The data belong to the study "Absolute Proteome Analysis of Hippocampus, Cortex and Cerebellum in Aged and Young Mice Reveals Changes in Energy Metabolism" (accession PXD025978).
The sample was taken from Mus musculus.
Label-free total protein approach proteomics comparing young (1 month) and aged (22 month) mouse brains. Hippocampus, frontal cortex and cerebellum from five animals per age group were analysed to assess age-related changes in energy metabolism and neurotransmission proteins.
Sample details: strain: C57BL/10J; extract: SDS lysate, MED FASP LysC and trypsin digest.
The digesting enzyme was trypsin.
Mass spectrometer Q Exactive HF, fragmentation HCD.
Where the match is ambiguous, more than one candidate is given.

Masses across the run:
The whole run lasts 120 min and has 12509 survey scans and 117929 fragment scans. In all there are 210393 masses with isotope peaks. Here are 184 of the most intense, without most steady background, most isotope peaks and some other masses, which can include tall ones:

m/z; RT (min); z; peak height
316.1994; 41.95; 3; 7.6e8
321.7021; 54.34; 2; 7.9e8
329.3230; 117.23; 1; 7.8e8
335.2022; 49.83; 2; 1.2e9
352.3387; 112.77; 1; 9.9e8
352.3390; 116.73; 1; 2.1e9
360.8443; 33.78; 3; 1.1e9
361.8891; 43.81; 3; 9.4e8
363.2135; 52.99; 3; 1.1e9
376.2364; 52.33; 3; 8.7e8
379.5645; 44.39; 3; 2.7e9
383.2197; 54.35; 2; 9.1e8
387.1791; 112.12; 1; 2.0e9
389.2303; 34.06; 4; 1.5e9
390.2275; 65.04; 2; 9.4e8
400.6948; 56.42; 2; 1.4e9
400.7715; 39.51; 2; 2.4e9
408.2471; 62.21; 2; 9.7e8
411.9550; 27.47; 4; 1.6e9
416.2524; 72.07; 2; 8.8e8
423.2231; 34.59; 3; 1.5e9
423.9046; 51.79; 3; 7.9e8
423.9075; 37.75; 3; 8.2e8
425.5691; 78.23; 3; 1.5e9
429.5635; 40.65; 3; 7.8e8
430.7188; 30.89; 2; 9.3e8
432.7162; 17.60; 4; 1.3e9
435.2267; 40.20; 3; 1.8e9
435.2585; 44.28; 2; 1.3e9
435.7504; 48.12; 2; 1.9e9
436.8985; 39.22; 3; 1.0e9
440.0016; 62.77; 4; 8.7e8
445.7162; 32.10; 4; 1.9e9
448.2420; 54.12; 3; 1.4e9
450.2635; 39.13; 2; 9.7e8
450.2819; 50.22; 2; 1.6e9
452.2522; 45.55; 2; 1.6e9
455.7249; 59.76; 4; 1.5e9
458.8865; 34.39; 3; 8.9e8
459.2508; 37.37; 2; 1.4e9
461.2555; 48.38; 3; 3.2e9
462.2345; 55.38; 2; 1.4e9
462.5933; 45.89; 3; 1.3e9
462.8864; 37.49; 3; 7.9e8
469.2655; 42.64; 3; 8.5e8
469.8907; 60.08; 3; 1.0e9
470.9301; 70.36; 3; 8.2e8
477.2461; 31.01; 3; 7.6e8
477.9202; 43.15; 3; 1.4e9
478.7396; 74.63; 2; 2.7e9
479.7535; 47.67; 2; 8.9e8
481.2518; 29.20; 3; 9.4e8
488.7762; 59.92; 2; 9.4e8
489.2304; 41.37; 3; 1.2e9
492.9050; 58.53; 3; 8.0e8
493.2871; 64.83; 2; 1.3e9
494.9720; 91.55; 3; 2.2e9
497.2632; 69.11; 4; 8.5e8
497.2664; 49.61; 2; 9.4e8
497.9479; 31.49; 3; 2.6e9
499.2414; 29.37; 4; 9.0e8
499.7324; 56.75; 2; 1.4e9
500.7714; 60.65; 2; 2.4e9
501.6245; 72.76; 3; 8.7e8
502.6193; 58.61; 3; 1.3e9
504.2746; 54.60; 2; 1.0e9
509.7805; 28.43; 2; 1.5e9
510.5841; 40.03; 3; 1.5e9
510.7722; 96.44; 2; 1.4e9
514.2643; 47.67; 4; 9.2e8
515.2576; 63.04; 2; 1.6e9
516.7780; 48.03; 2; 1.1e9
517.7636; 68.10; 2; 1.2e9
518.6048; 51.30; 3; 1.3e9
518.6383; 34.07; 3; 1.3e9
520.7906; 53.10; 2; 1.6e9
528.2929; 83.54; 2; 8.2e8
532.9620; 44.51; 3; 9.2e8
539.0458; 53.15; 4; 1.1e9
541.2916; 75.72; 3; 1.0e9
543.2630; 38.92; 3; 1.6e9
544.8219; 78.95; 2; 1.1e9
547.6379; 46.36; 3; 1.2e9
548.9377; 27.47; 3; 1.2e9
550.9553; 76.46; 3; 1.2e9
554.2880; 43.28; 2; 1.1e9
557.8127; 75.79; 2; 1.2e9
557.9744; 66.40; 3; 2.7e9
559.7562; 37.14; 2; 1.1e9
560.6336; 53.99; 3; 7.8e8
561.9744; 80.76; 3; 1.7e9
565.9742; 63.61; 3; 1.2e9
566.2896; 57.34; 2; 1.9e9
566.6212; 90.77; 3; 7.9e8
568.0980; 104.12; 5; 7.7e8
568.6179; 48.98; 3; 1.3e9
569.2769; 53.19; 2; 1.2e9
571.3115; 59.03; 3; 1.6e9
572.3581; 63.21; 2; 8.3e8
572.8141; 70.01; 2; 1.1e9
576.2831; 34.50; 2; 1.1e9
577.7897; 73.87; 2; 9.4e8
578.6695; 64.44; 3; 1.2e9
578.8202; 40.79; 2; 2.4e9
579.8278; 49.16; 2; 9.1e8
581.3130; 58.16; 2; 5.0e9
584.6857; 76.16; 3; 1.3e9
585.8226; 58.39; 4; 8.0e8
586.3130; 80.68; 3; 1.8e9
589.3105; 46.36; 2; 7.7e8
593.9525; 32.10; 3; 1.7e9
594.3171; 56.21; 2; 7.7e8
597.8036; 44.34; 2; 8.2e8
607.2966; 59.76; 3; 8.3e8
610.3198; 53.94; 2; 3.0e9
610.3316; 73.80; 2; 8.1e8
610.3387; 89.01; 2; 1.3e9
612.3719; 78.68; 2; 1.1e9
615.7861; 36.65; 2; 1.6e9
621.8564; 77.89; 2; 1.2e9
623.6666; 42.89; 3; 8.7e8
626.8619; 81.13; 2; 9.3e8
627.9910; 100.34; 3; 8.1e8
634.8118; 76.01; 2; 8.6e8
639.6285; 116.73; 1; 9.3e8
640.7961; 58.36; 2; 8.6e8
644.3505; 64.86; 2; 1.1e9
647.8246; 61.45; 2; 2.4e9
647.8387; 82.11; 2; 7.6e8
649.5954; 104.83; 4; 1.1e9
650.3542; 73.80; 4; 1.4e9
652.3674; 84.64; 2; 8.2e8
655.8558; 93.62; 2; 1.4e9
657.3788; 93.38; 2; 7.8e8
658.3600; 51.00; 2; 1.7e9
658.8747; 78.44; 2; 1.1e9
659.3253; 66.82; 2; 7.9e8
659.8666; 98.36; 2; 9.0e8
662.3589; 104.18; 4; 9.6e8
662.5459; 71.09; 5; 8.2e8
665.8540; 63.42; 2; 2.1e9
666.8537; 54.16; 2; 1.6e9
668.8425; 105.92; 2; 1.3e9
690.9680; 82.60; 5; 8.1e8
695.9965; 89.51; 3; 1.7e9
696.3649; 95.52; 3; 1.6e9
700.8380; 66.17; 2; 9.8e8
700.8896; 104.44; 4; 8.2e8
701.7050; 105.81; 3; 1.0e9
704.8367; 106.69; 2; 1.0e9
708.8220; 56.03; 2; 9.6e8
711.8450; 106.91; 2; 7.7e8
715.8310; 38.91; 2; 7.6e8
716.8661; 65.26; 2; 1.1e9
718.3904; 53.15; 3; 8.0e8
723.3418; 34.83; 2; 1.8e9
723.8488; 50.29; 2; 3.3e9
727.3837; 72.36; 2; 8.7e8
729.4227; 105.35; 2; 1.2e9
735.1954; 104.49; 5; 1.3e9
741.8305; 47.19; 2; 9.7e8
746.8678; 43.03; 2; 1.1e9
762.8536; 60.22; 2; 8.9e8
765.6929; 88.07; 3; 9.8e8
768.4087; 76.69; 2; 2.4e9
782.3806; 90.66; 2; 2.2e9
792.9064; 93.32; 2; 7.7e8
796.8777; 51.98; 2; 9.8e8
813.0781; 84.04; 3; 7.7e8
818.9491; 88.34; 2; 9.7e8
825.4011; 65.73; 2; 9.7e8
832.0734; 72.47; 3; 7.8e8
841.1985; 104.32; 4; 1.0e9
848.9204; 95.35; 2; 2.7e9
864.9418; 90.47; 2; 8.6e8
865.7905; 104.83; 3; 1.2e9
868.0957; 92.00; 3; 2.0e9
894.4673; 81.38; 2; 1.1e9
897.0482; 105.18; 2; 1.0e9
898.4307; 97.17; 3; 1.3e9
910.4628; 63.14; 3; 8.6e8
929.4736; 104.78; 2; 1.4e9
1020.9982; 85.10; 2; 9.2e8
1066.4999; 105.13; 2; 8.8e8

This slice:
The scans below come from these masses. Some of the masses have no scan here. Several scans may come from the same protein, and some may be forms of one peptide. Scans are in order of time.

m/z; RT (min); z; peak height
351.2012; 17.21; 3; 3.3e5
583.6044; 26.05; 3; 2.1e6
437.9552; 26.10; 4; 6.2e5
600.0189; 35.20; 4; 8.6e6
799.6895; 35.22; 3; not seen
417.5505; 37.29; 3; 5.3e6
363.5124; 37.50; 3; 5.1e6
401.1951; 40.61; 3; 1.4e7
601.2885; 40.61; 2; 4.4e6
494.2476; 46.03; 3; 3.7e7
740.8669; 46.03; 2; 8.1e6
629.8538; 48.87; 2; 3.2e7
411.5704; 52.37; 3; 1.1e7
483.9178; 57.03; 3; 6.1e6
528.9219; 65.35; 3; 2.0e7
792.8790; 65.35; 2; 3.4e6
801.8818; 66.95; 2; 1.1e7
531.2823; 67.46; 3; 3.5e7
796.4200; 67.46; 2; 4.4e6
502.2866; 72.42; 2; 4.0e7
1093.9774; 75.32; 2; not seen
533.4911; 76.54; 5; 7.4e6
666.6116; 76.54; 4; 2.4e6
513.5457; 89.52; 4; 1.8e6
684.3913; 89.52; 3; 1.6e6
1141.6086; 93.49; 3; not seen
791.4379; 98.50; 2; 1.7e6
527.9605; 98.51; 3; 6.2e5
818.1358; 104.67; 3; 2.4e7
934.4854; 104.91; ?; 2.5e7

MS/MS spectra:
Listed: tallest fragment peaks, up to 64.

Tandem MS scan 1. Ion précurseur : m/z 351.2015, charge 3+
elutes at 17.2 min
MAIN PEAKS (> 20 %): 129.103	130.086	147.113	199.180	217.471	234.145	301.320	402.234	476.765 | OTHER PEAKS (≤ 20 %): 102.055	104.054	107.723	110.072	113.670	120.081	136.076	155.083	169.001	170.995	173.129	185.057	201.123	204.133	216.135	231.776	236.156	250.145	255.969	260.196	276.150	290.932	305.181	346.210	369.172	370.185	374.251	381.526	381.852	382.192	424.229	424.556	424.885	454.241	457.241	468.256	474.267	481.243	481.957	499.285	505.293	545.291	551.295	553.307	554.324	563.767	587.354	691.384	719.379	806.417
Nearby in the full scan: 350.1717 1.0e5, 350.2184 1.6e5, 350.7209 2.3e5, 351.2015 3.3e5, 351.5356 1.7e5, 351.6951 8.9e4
Best match: VPRAEPPASK (0.99)
From: Receptor expression-enhancing protein 2 (Reep2, Q8VCD6)
Assigned peaks: 147.11 y(1) | 234.15 y(2) | 305.18 y(3) | 402.23 y(4) | 499.29 y(5) | 250.15 y(5)(2+) | 476.77 y(9)(2+) | 553.31 b(5) | 129.10 y(1)-18 | 130.09 y(1)-17 | 216.14 y(2)-18 | 468.26 y(9)-17(2+) | 454.24 internal-PRAE | 551.30 internal-PRAEP | 102.06 immonium E

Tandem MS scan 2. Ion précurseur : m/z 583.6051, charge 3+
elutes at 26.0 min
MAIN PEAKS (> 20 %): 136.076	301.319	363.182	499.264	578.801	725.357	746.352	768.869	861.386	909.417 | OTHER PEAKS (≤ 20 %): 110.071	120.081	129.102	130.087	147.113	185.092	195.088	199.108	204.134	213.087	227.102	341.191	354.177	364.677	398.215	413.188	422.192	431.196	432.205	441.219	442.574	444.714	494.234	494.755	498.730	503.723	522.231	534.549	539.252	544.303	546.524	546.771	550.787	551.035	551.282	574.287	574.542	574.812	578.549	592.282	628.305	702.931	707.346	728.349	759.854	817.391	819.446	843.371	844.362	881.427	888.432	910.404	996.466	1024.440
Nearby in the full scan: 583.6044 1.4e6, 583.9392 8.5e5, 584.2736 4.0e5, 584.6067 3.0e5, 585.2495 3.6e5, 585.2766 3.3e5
Best match: DPGFRNSSYPETGHGK (0.99)
From: Cyclin-dependent kinase 17 (Cdk17, Q8K0D0)
Assigned peaks: 147.11 y(1) | 204.13 y(2) | 341.19 y(3) | 398.22 y(4) | 499.26 y(5) | 628.31 y(6) | 725.36 y(7) | 363.18 y(7)(2+) | 444.71 y(8)(2+) | 768.87 y(14)(2+) | 817.39 y(15)(2+) | 213.09 b(2) | 861.39 b(8) | 431.20 b(8)(2+) | 1024.44 b(9) | 129.10 y(1)-18 | 130.09 y(1)-17 | 707.35 y(7)-18 | 354.18 y(7)-18(2+) | 759.85 y(14)-18(2+) | 843.37 b(8)-18 | 844.36 b(8)-17 | 422.19 b(8)-18(2+) | 503.72 b(9)-18(2+) | 185.09 a(2) | 195.09 internal-GH | 199.11 internal-PE-28 | 227.10 internal-PE | 522.23 internal-PETGH | 110.07 immonium H | 120.08 immonium F | 136.08 immonium Y

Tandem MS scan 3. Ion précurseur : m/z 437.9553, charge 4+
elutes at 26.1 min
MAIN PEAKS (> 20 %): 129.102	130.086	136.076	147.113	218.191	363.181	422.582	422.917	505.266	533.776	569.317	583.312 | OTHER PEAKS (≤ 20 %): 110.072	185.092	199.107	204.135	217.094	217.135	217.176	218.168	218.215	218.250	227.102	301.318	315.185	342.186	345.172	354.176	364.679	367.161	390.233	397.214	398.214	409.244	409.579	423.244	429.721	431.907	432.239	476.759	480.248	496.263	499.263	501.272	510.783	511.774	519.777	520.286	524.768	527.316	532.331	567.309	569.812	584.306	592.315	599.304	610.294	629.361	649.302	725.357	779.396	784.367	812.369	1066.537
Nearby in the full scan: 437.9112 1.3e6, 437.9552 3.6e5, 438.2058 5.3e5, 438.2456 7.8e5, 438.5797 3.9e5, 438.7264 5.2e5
Same neutral mass as scan 2, at another charge and at about the same time. Shared peaks include scan 2's y(1), y(2), y(4), y(5), y(7) and y(7)(2+).
Best match: DPGFRNSSYPETGHGK (0.90)
From: Cyclin-dependent kinase 17 (Cdk17, Q8K0D0)
Assigned peaks: 147.11 y(1) | 204.14 y(2) | 398.21 y(4) | 499.26 y(5) | 725.36 y(7) | 363.18 y(7)(2+) | 129.10 y(1)-18 | 130.09 y(1)-17 | 610.29 y(6)-18 | 354.18 y(7)-18(2+) | 185.09 a(2) | 110.07 immonium H | 136.08 immonium Y

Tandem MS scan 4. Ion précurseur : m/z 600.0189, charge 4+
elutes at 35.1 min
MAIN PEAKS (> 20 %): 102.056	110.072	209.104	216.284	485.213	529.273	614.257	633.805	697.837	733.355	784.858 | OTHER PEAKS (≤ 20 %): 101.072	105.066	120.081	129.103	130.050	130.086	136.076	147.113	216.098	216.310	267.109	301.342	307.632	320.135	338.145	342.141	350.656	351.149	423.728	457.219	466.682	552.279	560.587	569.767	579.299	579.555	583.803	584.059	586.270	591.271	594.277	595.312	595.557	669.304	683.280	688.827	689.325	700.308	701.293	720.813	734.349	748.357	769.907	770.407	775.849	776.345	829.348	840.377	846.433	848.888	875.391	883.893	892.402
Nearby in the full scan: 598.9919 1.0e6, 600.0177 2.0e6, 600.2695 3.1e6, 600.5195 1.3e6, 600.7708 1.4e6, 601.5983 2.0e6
Best match: HAEFESQCAQYAADRREEEK (0.99)
From: Neurobeachin (Nbea, Q9EPN1)
Assigned peaks: 147.11 y(1) | 846.43 y(6) | 423.73 y(6)(2+) | 552.28 y(9)(2+) | 633.81 y(10)(2+) | 697.84 y(11)(2+) | 733.36 y(12)(2+) | 784.86 y(13)(2+) | 848.89 y(14)(2+) | 892.40 y(15)(2+) | 209.10 b(2) | 338.15 b(3) | 485.21 b(4) | 614.26 b(5) | 307.63 b(5)(2+) | 701.29 b(6) | 351.15 b(6)(2+) | 829.35 b(7) | 466.68 b(8)(2+) | 683.28 b(12)(2+) | 129.10 y(1)-18 | 130.09 y(1)-17 | 688.83 y(11)-18(2+) | 689.33 y(11)-17(2+) | 775.85 y(13)-18(2+) | 776.35 y(13)-17(2+) | 840.38 y(14)-17(2+) | 883.89 y(15)-17(2+) | 320.14 b(3)-18 | 342.14 b(6)-18(2+) | 457.22 a(4) | 216.10 internal-SQ | 101.07 immonium Q | 102.06 immonium E | 110.07 immonium H | 120.08 immonium F | 136.08 immonium Y

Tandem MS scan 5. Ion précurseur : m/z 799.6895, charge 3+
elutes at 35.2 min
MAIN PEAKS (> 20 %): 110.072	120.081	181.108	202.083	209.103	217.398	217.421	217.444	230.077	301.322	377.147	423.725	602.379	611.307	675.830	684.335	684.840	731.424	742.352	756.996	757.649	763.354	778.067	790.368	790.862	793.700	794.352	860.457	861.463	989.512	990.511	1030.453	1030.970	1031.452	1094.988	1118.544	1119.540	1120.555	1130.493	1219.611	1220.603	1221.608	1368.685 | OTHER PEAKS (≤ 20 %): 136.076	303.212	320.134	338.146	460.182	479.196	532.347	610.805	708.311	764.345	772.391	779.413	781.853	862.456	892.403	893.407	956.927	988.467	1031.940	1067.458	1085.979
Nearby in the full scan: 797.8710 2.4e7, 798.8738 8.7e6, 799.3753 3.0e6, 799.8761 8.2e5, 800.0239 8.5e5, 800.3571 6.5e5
Same neutral mass as scan 4, in a different charge state and at about the same time. Recurring here: scan 4's b(2), b(3), y(6)(2+) and y(15)(2+).
Best match: HAEFESQCAQYAADRREEEK (0.90)
From: Neurobeachin (Nbea, Q9EPN1)
Assigned peaks: 423.73 y(6)(2+) | 892.40 y(15)(2+) | 956.93 y(16)(2+) | 1030.45 y(17)(2+) | 1094.99 y(18)(2+) | 1130.49 y(19)(2+) | 209.10 b(2) | 338.15 b(3) | 1085.98 y(18)-18(2+) | 320.13 b(3)-18 | 181.11 a(2) | 110.07 immonium H | 120.08 immonium F | 136.08 immonium Y

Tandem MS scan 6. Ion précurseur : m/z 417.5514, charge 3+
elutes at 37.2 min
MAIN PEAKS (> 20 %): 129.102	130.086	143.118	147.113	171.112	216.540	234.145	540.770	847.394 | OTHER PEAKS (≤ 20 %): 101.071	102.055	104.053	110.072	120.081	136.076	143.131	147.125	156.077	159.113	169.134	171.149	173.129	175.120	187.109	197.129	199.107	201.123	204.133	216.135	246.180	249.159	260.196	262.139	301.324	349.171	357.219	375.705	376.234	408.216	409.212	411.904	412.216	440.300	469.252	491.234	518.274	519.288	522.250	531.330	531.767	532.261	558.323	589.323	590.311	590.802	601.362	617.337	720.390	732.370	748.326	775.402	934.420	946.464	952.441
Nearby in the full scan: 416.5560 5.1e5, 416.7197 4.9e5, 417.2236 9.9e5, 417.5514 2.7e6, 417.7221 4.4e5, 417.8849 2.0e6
Best match: AVVFRDVDDSK (0.99)
From: Neurobeachin (Nbea, Q9EPN1)
Assigned peaks: 147.11 y(1) | 234.15 y(2) | 349.17 y(3) | 491.23 y(8)(2+) | 540.77 y(9)(2+) | 171.11 b(2) | 129.10 y(1)-18 | 130.09 y(1)-17 | 216.14 y(2)-18 | 531.77 y(9)-18(2+) | 532.26 y(9)-17(2+) | 143.12 a(2) | 518.27 internal-VFRD | 120.08 immonium F

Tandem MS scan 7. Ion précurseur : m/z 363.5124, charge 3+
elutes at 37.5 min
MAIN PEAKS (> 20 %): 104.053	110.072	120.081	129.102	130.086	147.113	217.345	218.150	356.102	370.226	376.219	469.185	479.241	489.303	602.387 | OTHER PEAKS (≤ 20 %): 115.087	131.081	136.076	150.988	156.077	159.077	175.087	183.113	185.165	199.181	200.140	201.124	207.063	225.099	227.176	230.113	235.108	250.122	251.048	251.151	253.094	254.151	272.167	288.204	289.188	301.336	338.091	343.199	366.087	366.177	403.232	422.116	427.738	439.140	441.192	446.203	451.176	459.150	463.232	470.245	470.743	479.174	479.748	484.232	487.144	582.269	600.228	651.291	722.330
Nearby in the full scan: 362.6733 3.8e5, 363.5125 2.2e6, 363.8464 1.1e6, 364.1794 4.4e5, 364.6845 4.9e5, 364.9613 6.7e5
Best match: MCDHLISAAK (0.99)
From: Neurobeachin (Nbea, Q9EPN1)
Assigned peaks: 147.11 y(1) | 218.15 y(2) | 289.19 y(3) | 376.22 y(4) | 489.30 y(5) | 602.39 y(6) | 370.23 y(7)(2+) | 427.74 y(8)(2+) | 479.24 y(9)(2+) | 487.14 b(4) | 600.23 b(5) | 129.10 y(1)-18 | 130.09 y(1)-17 | 200.14 y(2)-18 | 201.12 y(2)-17 | 470.25 y(9)-18(2+) | 207.06 a(2) | 459.15 a(4) | 131.08 internal-SA-28 | 159.08 internal-SA | 199.18 internal-LI-28 | 225.10 internal-DH-28 | 227.18 internal-LI | 230.11 internal-SAA | 251.15 internal-HL | 253.09 internal-DH | 343.20 internal-ISAA | 356.10 internal-CDH | 366.18 internal-DHL | 469.19 internal-CDHL | 104.05 immonium M | 110.07 immonium H

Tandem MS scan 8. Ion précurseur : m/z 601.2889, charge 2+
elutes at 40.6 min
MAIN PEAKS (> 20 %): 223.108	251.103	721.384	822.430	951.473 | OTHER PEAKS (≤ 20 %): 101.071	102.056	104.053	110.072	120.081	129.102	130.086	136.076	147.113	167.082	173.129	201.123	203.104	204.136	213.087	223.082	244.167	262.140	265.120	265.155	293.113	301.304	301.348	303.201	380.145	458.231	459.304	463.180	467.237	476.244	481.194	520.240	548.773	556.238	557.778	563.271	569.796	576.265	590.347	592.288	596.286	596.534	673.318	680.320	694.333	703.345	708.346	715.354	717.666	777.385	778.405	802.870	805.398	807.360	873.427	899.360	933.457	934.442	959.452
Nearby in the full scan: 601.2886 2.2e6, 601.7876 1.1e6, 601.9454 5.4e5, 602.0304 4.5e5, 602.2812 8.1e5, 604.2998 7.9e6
Best match: SYETMMRVGK (0.99)
From: Receptor expression-enhancing protein 2 (Reep2, Q8VCD6)
Assigned peaks: 147.11 y(1) | 204.14 y(2) | 303.20 y(3) | 459.30 y(4) | 590.35 y(5) | 721.38 y(6) | 822.43 y(7) | 951.47 y(8) | 476.24 y(8)(2+) | 557.78 y(9)(2+) | 251.10 b(2) | 380.15 b(3) | 481.19 b(4) | 899.36 b(7) | 129.10 y(1)-18 | 130.09 y(1)-17 | 805.40 y(7)-17 | 933.46 y(8)-18 | 934.44 y(8)-17 | 467.24 y(8)-18(2+) | 548.77 y(9)-18(2+) | 463.18 b(4)-18 | 223.11 a(2) | 592.29 prec-18(2+) | 265.12 internal-YE-28 | 293.11 internal-YE | 520.24 internal-TMMR | 102.06 immonium E | 104.05 immonium M | 136.08 immonium Y

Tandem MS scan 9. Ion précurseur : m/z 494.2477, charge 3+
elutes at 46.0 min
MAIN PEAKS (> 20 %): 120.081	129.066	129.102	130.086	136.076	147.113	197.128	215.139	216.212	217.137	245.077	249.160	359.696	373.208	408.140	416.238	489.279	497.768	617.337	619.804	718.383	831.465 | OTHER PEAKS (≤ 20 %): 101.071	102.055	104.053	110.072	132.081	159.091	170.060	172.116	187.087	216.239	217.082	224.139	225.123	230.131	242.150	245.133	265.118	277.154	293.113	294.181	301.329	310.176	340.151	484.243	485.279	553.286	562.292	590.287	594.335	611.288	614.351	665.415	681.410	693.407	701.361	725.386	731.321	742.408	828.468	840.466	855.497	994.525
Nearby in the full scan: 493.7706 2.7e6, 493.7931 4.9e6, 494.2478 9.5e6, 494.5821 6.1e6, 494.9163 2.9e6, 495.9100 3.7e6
Best match: EIDEYITQARDK (0.99)
From: Receptor expression-enhancing protein 2 (Reep2, Q8VCD6)
Assigned peaks: 147.11 y(1) | 489.28 y(4) | 617.34 y(5) | 718.38 y(6) | 359.70 y(6)(2+) | 831.47 y(7) | 416.24 y(7)(2+) | 994.53 y(8) | 497.77 y(8)(2+) | 562.29 y(9)(2+) | 619.80 y(10)(2+) | 129.10 y(1)-18 | 130.09 y(1)-17 | 701.36 y(6)-17 | 553.29 y(9)-18(2+) | 611.29 y(10)-17(2+) | 225.12 b(2)-18 | 340.15 b(3)-18 | 102.06 a(1) | 215.14 a(2) | 217.08 internal-DE-28 | 245.08 internal-DE | 249.16 internal-YI-28 | 265.12 internal-EY-28 | 277.15 internal-YI | 293.11 internal-EY | 408.14 internal-DEY | 101.07 immonium Q | 136.08 immonium Y

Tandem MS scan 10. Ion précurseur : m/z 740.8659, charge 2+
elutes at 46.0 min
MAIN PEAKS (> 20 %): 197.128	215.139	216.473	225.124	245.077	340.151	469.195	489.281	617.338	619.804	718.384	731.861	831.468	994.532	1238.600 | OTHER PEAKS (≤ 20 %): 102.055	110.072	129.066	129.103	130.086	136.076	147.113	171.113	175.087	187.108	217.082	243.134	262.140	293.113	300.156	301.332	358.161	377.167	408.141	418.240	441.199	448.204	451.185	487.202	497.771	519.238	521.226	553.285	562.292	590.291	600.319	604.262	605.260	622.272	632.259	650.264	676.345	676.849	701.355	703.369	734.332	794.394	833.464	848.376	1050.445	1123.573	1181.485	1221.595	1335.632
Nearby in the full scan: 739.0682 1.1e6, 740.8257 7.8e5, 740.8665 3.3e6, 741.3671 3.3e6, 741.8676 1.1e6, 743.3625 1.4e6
Same neutral mass as scan 9, at another charge and at about the same time. Shared peaks include scan 9's y(4), y(5), y(6), y(7), y(8), y(8)(2+), y(9)(2+) and y(10)(2+).
Best match: EIDEYITQARDK (0.99)
From: Receptor expression-enhancing protein 2 (Reep2, Q8VCD6)
Assigned peaks: 147.11 y(1) | 262.14 y(2) | 418.24 y(3) | 489.28 y(4) | 617.34 y(5) | 718.38 y(6) | 831.47 y(7) | 994.53 y(8) | 497.77 y(8)(2+) | 1123.57 y(9) | 562.29 y(9)(2+) | 1238.60 y(10) | 619.80 y(10)(2+) | 676.35 y(11)(2+) | 243.13 b(2) | 358.16 b(3) | 487.20 b(4) | 650.26 b(5) | 129.10 y(1)-18 | 130.09 y(1)-17 | 701.36 y(6)-17 | 553.29 y(9)-18(2+) | 225.12 b(2)-18 | 340.15 b(3)-18 | 469.20 b(4)-18 | 632.26 b(5)-18 | 102.06 a(1) | 215.14 a(2) | 622.27 a(5) | 731.86 prec-18(2+) | 217.08 internal-DE-28 | 245.08 internal-DE | 293.11 internal-EY | 408.14 internal-DEY | 521.23 internal-IDEY | 136.08 immonium Y | 676.85 y(11)(2+)+i

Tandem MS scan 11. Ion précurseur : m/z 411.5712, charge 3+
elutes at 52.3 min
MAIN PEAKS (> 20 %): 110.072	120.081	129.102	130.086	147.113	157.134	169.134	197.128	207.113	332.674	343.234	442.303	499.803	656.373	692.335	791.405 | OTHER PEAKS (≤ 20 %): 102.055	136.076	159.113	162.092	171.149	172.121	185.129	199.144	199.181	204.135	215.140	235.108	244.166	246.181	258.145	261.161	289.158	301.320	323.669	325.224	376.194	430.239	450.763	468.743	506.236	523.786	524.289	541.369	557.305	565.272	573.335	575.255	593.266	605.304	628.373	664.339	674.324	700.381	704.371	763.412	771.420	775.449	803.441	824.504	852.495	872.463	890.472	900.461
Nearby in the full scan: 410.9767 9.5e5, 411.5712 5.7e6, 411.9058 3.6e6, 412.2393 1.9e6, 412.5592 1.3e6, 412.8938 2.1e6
Best match: SFDRSVVVPVK (0.99)
From: Neurobeachin (Nbea, Q9EPN1)
Assigned peaks: 147.11 y(1) | 246.18 y(2) | 343.23 y(3) | 172.12 y(3)(2+) | 442.30 y(4) | 541.37 y(5) | 499.80 y(9)(2+) | 573.34 y(10)(2+) | 235.11 b(2) | 506.24 b(4) | 593.27 b(5) | 692.34 b(6) | 791.41 b(7) | 890.47 b(8) | 129.10 y(1)-18 | 130.09 y(1)-17 | 325.22 y(3)-18 | 575.26 b(5)-18 | 674.32 b(6)-18 | 872.46 b(8)-18 | 207.11 a(2) | 565.27 a(5) | 664.34 a(6) | 763.41 a(7) | 169.13 internal-VP-28 | 171.15 internal-VV-28 | 197.13 internal-VP | 199.14 internal-VV | 120.08 immonium F

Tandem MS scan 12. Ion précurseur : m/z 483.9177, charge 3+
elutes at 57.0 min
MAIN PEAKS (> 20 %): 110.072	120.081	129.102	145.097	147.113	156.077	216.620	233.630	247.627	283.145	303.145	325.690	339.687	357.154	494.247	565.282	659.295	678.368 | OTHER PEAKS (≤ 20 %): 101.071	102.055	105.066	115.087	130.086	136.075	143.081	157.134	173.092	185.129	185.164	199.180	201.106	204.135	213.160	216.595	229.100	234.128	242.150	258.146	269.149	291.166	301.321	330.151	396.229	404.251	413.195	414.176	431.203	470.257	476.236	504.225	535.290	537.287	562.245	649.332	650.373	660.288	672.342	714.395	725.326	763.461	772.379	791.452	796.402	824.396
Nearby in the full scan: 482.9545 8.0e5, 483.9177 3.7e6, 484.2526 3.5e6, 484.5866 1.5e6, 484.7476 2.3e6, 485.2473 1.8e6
Best match: REAHAILPMQFH (0.99)
From: Neurobeachin (Nbea, Q9EPN1)
Assigned peaks: 156.08 y(1) | 303.15 y(2) | 431.20 y(3) | 562.25 y(4) | 659.30 y(5) | 330.15 y(5)(2+) | 772.38 y(6) | 494.25 b(4) | 247.63 b(4)(2+) | 565.28 b(5) | 283.15 b(5)(2+) | 678.37 b(6) | 339.69 b(6)(2+) | 791.45 b(7) | 396.23 b(7)(2+) | 413.20 y(3)-18 | 414.18 y(3)-17 | 476.24 b(4)-18 | 537.29 a(5) | 650.37 a(6) | 763.46 a(7) | 157.13 internal-AI-28 | 185.13 internal-AI | 201.11 internal-PM-28 | 229.10 internal-PM | 504.23 internal-PMQF | 101.07 immonium Q | 102.06 immonium E | 110.07 immonium H | 120.08 immonium F

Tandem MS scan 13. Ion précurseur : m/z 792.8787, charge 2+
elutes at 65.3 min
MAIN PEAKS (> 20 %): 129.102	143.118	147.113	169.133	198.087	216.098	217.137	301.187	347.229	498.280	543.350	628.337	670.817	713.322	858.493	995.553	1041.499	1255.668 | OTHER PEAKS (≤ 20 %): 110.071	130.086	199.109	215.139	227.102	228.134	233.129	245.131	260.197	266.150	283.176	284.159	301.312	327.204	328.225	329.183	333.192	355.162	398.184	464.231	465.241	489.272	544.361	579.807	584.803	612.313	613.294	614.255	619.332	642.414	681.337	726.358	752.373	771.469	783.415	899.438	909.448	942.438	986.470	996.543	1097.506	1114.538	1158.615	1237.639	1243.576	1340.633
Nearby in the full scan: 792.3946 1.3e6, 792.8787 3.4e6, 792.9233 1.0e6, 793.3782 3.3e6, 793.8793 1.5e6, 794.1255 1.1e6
Best match: LMPEQSFAHSFYK (0.99)
From: Neurobeachin (Nbea, Q9EPN1)
Assigned peaks: 147.11 y(1) | 681.34 y(5) | 752.37 y(6) | 899.44 y(7) | 986.47 y(8) | 1114.54 y(9) | 1243.58 y(10) | 1340.63 y(11) | 670.82 y(11)(2+) | 245.13 b(2) | 1041.50 b(9) | 129.10 y(1)-18 | 130.09 y(1)-17 | 1097.51 y(9)-17 | 613.29 y(10)-18(2+) | 217.14 a(2) | 355.16 internal-PEQ | 110.07 immonium H

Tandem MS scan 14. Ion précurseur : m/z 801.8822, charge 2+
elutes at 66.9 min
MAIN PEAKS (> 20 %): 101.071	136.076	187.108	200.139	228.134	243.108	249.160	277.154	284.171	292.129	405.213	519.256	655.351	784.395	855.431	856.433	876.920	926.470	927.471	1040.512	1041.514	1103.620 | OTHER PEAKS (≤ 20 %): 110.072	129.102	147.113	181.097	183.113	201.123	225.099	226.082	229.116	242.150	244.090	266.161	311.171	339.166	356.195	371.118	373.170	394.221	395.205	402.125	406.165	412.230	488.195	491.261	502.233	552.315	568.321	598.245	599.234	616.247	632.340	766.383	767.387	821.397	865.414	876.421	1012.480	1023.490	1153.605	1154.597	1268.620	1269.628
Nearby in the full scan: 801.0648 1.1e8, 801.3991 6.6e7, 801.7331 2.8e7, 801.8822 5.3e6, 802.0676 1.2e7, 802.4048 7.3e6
Best match: ATLQEGHQFLCSTPA (0.90)
From: Bis(5'-nucleosyl)-tetraphosphatase [asymmetrical] (Nudt2, P56380)
Assigned peaks: 187.11 y(2) | 502.23 y(9)(2+) | 865.41 b(8) | 1012.48 b(9) | 101.07 immonium Q | 110.07 immonium H

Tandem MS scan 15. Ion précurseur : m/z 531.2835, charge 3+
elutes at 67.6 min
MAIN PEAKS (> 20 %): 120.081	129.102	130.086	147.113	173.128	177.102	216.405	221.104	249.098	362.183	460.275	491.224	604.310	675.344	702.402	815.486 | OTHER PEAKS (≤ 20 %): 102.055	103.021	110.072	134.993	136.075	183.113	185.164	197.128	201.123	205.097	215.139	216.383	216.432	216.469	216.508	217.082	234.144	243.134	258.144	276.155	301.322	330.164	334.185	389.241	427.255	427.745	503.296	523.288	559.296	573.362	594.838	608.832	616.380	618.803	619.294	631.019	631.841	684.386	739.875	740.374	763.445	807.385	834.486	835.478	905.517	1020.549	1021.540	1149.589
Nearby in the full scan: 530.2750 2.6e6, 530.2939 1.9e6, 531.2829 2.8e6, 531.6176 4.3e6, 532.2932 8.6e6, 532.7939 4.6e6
Best match: ISEIEDAAFLAREK (0.99)
From: Erlin-2 (Erlin2, Q8BFZ9) (or a close relative)
Assigned peaks: 147.11 y(1) | 276.16 y(2) | 503.30 y(4) | 616.38 y(5) | 763.45 y(6) | 834.49 y(7) | 905.52 y(8) | 1020.55 y(9) | 1149.59 y(10) | 631.84 y(11)(2+) | 739.88 y(13)(2+) | 201.12 b(2) | 330.16 b(3) | 129.10 y(1)-18 | 130.09 y(1)-17 | 258.14 y(2)-18 | 183.11 b(2)-18 | 173.13 a(2) | 102.06 immonium E | 120.08 immonium F | 740.37 y(13)(2+)+i

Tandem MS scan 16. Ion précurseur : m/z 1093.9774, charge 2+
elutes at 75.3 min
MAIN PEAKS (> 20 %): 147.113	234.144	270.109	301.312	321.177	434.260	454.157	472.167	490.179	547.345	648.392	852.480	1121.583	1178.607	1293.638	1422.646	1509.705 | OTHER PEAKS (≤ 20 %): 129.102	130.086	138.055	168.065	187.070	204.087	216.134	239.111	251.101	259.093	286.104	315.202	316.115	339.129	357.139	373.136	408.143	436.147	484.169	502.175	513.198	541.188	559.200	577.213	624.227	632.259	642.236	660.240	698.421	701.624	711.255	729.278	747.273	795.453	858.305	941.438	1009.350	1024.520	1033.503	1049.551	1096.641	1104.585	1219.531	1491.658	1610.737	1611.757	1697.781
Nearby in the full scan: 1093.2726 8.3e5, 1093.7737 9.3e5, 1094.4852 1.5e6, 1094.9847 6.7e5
Best match: no confident match

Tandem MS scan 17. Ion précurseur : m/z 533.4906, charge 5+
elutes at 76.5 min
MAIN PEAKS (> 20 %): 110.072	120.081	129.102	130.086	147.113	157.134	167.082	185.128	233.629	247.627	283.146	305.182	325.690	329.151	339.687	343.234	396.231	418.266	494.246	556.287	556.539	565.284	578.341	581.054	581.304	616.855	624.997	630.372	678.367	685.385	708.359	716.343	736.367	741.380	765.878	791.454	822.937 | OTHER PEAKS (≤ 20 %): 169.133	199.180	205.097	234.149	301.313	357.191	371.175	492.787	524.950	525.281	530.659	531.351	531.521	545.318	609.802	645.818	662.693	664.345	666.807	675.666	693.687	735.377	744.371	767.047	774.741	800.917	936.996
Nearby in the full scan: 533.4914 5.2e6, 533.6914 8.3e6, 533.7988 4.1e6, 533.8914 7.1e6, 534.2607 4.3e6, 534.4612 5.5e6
Relative to scan 12, the neutral mass is about 1213.69 Da heavier. The peaks in common include scan 12's b(4), b(4)(2+), b(5), b(5)(2+), b(6), b(6)(2+), b(7) and b(7)(2+). Moved by the same mass, divided by the ion's charge: that scan's y(5)(2+) to 937.00 (y(16)(2+) here).
Best match: REAHAILPMQFHSFDRSVVVPVK (0.99)
From: Neurobeachin (Nbea, Q9EPN1)
Assigned peaks: 147.11 y(1) | 343.23 y(3) | 616.86 y(11)(2+) | 685.39 y(12)(2+) | 937.00 y(16)(2+) | 625.00 y(16)(3+) | 662.69 y(17)(3+) | 357.19 b(3) | 494.25 b(4) | 247.63 b(4)(2+) | 565.28 b(5) | 283.15 b(5)(2+) | 678.37 b(6) | 339.69 b(6)(2+) | 791.45 b(7) | 396.23 b(7)(2+) | 708.36 b(18)(3+) | 741.38 b(19)(3+) | 129.10 y(1)-18 | 130.09 y(1)-17 | 157.13 internal-AI-28 | 185.13 internal-AI | 110.07 immonium H | 120.08 immonium F

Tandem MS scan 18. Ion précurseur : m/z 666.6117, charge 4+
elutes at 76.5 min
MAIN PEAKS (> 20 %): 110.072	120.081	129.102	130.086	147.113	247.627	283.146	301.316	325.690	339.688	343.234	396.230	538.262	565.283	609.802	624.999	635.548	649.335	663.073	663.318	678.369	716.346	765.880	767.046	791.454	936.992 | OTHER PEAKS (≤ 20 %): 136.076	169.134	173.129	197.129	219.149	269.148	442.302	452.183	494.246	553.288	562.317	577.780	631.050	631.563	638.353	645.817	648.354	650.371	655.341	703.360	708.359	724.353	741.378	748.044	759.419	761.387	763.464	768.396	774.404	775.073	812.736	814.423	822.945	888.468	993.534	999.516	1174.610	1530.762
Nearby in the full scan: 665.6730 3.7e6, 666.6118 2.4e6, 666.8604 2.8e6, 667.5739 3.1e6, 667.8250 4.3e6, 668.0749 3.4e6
The same neutral mass as scan 17, in a different charge state and at about the same time. Shared peaks include that scan's b(7), b(7)(2+), b(18)(3+), b(19)(3+), y(1), y(3), y(16)(2+) and y(16)(3+).
Best match: REAHAILPMQFHSFDRSVVVPVK (0.90)
From: Neurobeachin (Nbea, Q9EPN1)
Assigned peaks: 147.11 y(1) | 343.23 y(3) | 442.30 y(4) | 822.95 y(14)(2+) | 888.47 y(15)(2+) | 936.99 y(16)(2+) | 625.00 y(16)(3+) | 993.53 y(17)(2+) | 494.25 b(4) | 247.63 b(4)(2+) | 565.28 b(5) | 283.15 b(5)(2+) | 678.37 b(6) | 339.69 b(6)(2+) | 791.45 b(7) | 396.23 b(7)(2+) | 708.36 b(18)(3+) | 741.38 b(19)(3+) | 774.40 b(20)(3+) | 129.10 y(1)-18 | 130.09 y(1)-17 | 650.37 a(6) | 169.13 internal-VP-28 | 197.13 internal-VP | 110.07 immonium H | 120.08 immonium F

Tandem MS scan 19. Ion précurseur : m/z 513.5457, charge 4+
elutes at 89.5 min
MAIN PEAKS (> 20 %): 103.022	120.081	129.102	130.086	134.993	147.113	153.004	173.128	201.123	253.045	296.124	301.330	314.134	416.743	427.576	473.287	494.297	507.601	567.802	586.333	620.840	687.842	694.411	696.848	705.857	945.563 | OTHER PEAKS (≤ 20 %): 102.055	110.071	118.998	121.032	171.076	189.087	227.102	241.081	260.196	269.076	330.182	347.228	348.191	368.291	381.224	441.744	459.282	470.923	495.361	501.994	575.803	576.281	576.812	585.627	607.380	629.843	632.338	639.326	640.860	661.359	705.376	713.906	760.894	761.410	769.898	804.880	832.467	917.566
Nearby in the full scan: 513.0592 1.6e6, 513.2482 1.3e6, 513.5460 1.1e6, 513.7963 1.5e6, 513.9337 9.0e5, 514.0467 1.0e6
Best match: SLGPRIHALPESVSIFSLK (0.99)
From: Cyclin-dependent kinase 17 (Cdk17, Q8K0D0)
Assigned peaks: 147.11 y(1) | 260.20 y(2) | 347.23 y(3) | 494.30 y(4) | 607.38 y(5) | 694.41 y(6) | 201.12 b(2) | 381.22 b(7)(2+) | 416.74 b(8)(2+) | 945.56 b(9) | 473.29 b(9)(2+) | 586.33 b(11)(2+) | 629.84 b(12)(2+) | 129.10 y(1)-18 | 130.09 y(1)-17 | 620.84 b(12)-18(2+) | 173.13 a(2) | 917.57 a(9) | 227.10 internal-PE | 296.12 internal-PES-18 | 314.13 internal-PES | 330.18 internal-SIF-18 | 348.19 internal-SIF | 102.06 immonium E | 110.07 immonium H | 120.08 immonium F

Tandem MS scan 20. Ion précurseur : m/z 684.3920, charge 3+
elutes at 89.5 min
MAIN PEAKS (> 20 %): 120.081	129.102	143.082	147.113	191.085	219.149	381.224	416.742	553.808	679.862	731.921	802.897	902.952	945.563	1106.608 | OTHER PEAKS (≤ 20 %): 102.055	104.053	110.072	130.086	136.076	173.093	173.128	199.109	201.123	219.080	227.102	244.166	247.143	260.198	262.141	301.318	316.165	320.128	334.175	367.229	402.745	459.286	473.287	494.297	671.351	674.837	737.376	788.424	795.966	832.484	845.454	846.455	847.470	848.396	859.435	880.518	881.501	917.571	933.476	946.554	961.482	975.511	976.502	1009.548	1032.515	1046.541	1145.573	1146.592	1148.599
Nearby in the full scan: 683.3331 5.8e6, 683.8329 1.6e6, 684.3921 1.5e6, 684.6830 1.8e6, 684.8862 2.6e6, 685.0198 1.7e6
Same neutral mass as scan 19, in a different charge state and at about the same time. Shared peaks include that scan's b(2), b(7)(2+), b(8)(2+), b(9), b(9)(2+), y(1), y(2) and y(4).
Best match: SLGPRIHALPESVSIFSLK (0.99)
From: Cyclin-dependent kinase 17 (Cdk17, Q8K0D0)
Assigned peaks: 147.11 y(1) | 260.20 y(2) | 494.30 y(4) | 880.52 y(8) | 1009.55 y(9) | 1106.61 y(10) | 553.81 y(10)(2+) | 201.12 b(2) | 381.22 b(7)(2+) | 832.48 b(8) | 416.74 b(8)(2+) | 945.56 b(9) | 473.29 b(9)(2+) | 129.10 y(1)-18 | 130.09 y(1)-17 | 173.13 a(2) | 917.57 a(9) | 102.06 immonium E | 110.07 immonium H | 120.08 immonium F

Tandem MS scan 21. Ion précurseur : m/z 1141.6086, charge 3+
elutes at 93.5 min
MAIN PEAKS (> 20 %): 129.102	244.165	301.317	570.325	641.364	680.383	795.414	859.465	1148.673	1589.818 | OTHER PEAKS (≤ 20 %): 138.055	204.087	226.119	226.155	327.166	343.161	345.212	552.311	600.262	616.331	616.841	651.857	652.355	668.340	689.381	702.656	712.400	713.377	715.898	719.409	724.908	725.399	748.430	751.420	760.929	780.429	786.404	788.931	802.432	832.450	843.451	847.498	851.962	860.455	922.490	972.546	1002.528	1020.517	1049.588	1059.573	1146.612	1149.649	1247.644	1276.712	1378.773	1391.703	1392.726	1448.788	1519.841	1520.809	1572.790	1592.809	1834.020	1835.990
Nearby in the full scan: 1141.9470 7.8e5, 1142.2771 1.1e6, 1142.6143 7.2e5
Best match: KPPPGSLAVTTVGATAAGSGLPTGSTSSIFAAPGATPK (0.99)
From: Neurobeachin (Nbea, Q9EPN1)
Assigned peaks: 244.17 y(2) | 345.21 y(3) | 570.33 y(6) | 641.36 y(7) | 712.40 y(8) | 859.47 y(9) | 972.55 y(10) | 1059.57 y(11) | 1146.61 y(12) | 1247.64 y(13) | 1391.70 y(15) | 1589.82 y(17) | 795.41 y(17)(2+) | 851.96 y(18)(2+) | 226.16 b(2) | 748.43 b(8) | 847.50 b(9) | 1049.59 b(11) | 1148.67 b(12) | 1276.71 b(14) | 689.38 b(15)(2+) | 1448.79 b(16) | 724.91 b(16)(2+) | 1519.84 b(17) | 788.93 b(18)(2+) | 832.45 b(19)(2+) | 1834.02 b(21) | 129.10 y(1)-18 | 552.31 y(6)-18 | 1572.79 y(17)-17 | 786.40 y(17)-18(2+) | 843.45 y(18)-17(2+) | 680.38 b(15)-18(2+) | 715.90 b(16)-18(2+) | 751.42 b(17)-18(2+) | 780.43 b(18)-17(2+) | 226.12 internal-APG | 327.17 internal-PGAT | 343.16 internal-PTGS

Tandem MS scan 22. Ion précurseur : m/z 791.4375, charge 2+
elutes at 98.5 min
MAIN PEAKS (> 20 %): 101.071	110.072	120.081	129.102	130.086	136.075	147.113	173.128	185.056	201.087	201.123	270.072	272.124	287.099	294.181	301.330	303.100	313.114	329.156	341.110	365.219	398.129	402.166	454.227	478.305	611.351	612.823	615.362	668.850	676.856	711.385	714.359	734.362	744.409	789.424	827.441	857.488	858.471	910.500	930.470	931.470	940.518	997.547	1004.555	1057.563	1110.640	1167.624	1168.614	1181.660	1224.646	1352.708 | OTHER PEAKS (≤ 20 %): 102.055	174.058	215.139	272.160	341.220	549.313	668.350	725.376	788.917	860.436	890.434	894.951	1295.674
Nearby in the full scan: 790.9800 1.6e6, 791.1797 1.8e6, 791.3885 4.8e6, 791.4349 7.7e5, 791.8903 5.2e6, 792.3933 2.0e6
Best match: TVAEALGILCPNGPVK (0.99)
From: Beta-galactosidase (Glb1, P23780)
Assigned peaks: 147.11 y(1) | 611.35 y(6) | 714.36 y(7) | 827.44 y(8) | 940.52 y(9) | 997.55 y(10) | 1110.64 y(11) | 1181.66 y(12) | 201.12 b(2) | 272.16 b(3) | 129.10 y(1)-18 | 130.09 y(1)-17 | 454.23 b(5)-18 | 173.13 a(2) | 272.12 internal-AEA | 102.06 immonium E

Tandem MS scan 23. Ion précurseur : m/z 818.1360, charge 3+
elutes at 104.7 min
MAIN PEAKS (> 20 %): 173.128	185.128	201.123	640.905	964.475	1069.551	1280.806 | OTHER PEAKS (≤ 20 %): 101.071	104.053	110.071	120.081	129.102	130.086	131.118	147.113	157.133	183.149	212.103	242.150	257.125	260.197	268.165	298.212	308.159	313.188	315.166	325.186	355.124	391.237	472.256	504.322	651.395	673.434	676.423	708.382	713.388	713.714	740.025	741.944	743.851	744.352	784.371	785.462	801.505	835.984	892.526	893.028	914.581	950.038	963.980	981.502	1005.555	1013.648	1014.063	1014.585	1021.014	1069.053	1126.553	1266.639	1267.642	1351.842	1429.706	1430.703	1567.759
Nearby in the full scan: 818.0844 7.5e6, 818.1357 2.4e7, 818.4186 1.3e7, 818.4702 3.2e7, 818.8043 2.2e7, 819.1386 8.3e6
Best match: LALQQDLTSMAPGLVIQAVRVTK (0.99)
From: Erlin-2 (Erlin2, Q8BFZ9)
Assigned peaks: 147.11 y(1) | 673.43 y(6) | 914.58 y(8) | 1013.65 y(9) | 1280.81 y(12) | 640.91 y(12)(2+) | 1351.84 y(13) | 676.42 y(13)(2+) | 741.94 y(14)(2+) | 785.46 y(15)(2+) | 835.98 y(16)(2+) | 892.53 y(17)(2+) | 950.04 y(18)(2+) | 1014.06 y(19)(2+) | 185.13 b(2) | 298.21 b(3) | 129.10 y(1)-18 | 130.09 y(1)-17 | 1005.56 y(19)-17(2+) | 157.13 a(2) | 268.17 internal-PGL | 313.19 internal-ALQ | 101.07 immonium Q | 104.05 immonium M | 893.03 y(17)(2+)+i

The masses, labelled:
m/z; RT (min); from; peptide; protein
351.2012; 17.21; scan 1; VPRAEPPASK; Reep2
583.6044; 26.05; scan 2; DPGFRNSSYPETGHGK; Cdk17
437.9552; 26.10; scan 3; DPGFRNSSYPETGHGK; Cdk17
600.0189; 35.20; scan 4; HAEFESQCAQYAADRREEEK; Nbea
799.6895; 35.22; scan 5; HAEFESQCAQYAADRREEEK; Nbea
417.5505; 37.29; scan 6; AVVFRDVDDSK; Nbea
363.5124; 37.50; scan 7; MCDHLISAAK; Nbea
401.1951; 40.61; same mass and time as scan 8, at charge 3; SYETMMRVGK; Reep2
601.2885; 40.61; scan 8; SYETMMRVGK; Reep2
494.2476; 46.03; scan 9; EIDEYITQARDK; Reep2
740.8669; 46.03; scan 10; EIDEYITQARDK; Reep2
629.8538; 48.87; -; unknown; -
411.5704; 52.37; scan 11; SFDRSVVVPVK; Nbea
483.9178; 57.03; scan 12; REAHAILPMQFH; Nbea
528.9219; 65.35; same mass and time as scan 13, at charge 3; LMPEQSFAHSFYK; Nbea
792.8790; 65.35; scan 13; LMPEQSFAHSFYK; Nbea
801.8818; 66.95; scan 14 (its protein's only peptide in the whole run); ATLQEGHQFLCSTPA; Nudt2 (rests on one peptide)
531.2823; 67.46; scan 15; ISEIEDAAFLAREK; Erlin2 (or a close relative)
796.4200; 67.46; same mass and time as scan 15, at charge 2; ISEIEDAAFLAREK; Erlin2 (or a close relative)
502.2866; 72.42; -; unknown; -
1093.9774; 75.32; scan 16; unknown; -
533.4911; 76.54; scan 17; REAHAILPMQFHSFDRSVVVPVK; Nbea
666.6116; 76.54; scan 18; REAHAILPMQFHSFDRSVVVPVK; Nbea
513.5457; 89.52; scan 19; SLGPRIHALPESVSIFSLK; Cdk17
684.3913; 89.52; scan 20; SLGPRIHALPESVSIFSLK; Cdk17
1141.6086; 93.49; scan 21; KPPPGSLAVTTVGATAAGSGLPTGSTSSIFAAPGATPK; Nbea
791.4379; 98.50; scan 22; TVAEALGILCPNGPVK; Glb1
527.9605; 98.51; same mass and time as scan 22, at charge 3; TVAEALGILCPNGPVK; Glb1
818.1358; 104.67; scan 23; LALQQDLTSMAPGLVIQAVRVTK; Erlin2
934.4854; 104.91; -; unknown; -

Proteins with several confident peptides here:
- Scans 1, 8, 9 and 10: 3 peptides of Receptor expression-enhancing protein 2 (Reep2, Q8VCD6). These scans cover residues 102-123 and 228-237 of its 254 residues.
- Scans 2, 3, 19 and 20: 2 peptides of Cyclin-dependent kinase 17 (Cdk17, Q8K0D0). These scans cover residues 475-493 and 500-515 of its 523 residues.
- Scans 4, 5, 6, 7, 11, 12, 13, 17, 18 and 21: 8 peptides of Neurobeachin (Nbea, Q9EPN1). These scans cover residues 1538-1548, 1620-1632, 1764-1824 and 1990-2019 of its 2936 residues.
- Scans 15 and 23: 2 peptides of Erlin-2 (Erlin2, Q8BFZ9). These scans cover residues 150-172 and 242-255 of its 340 residues. 1 of the peptides could also come from a close relative.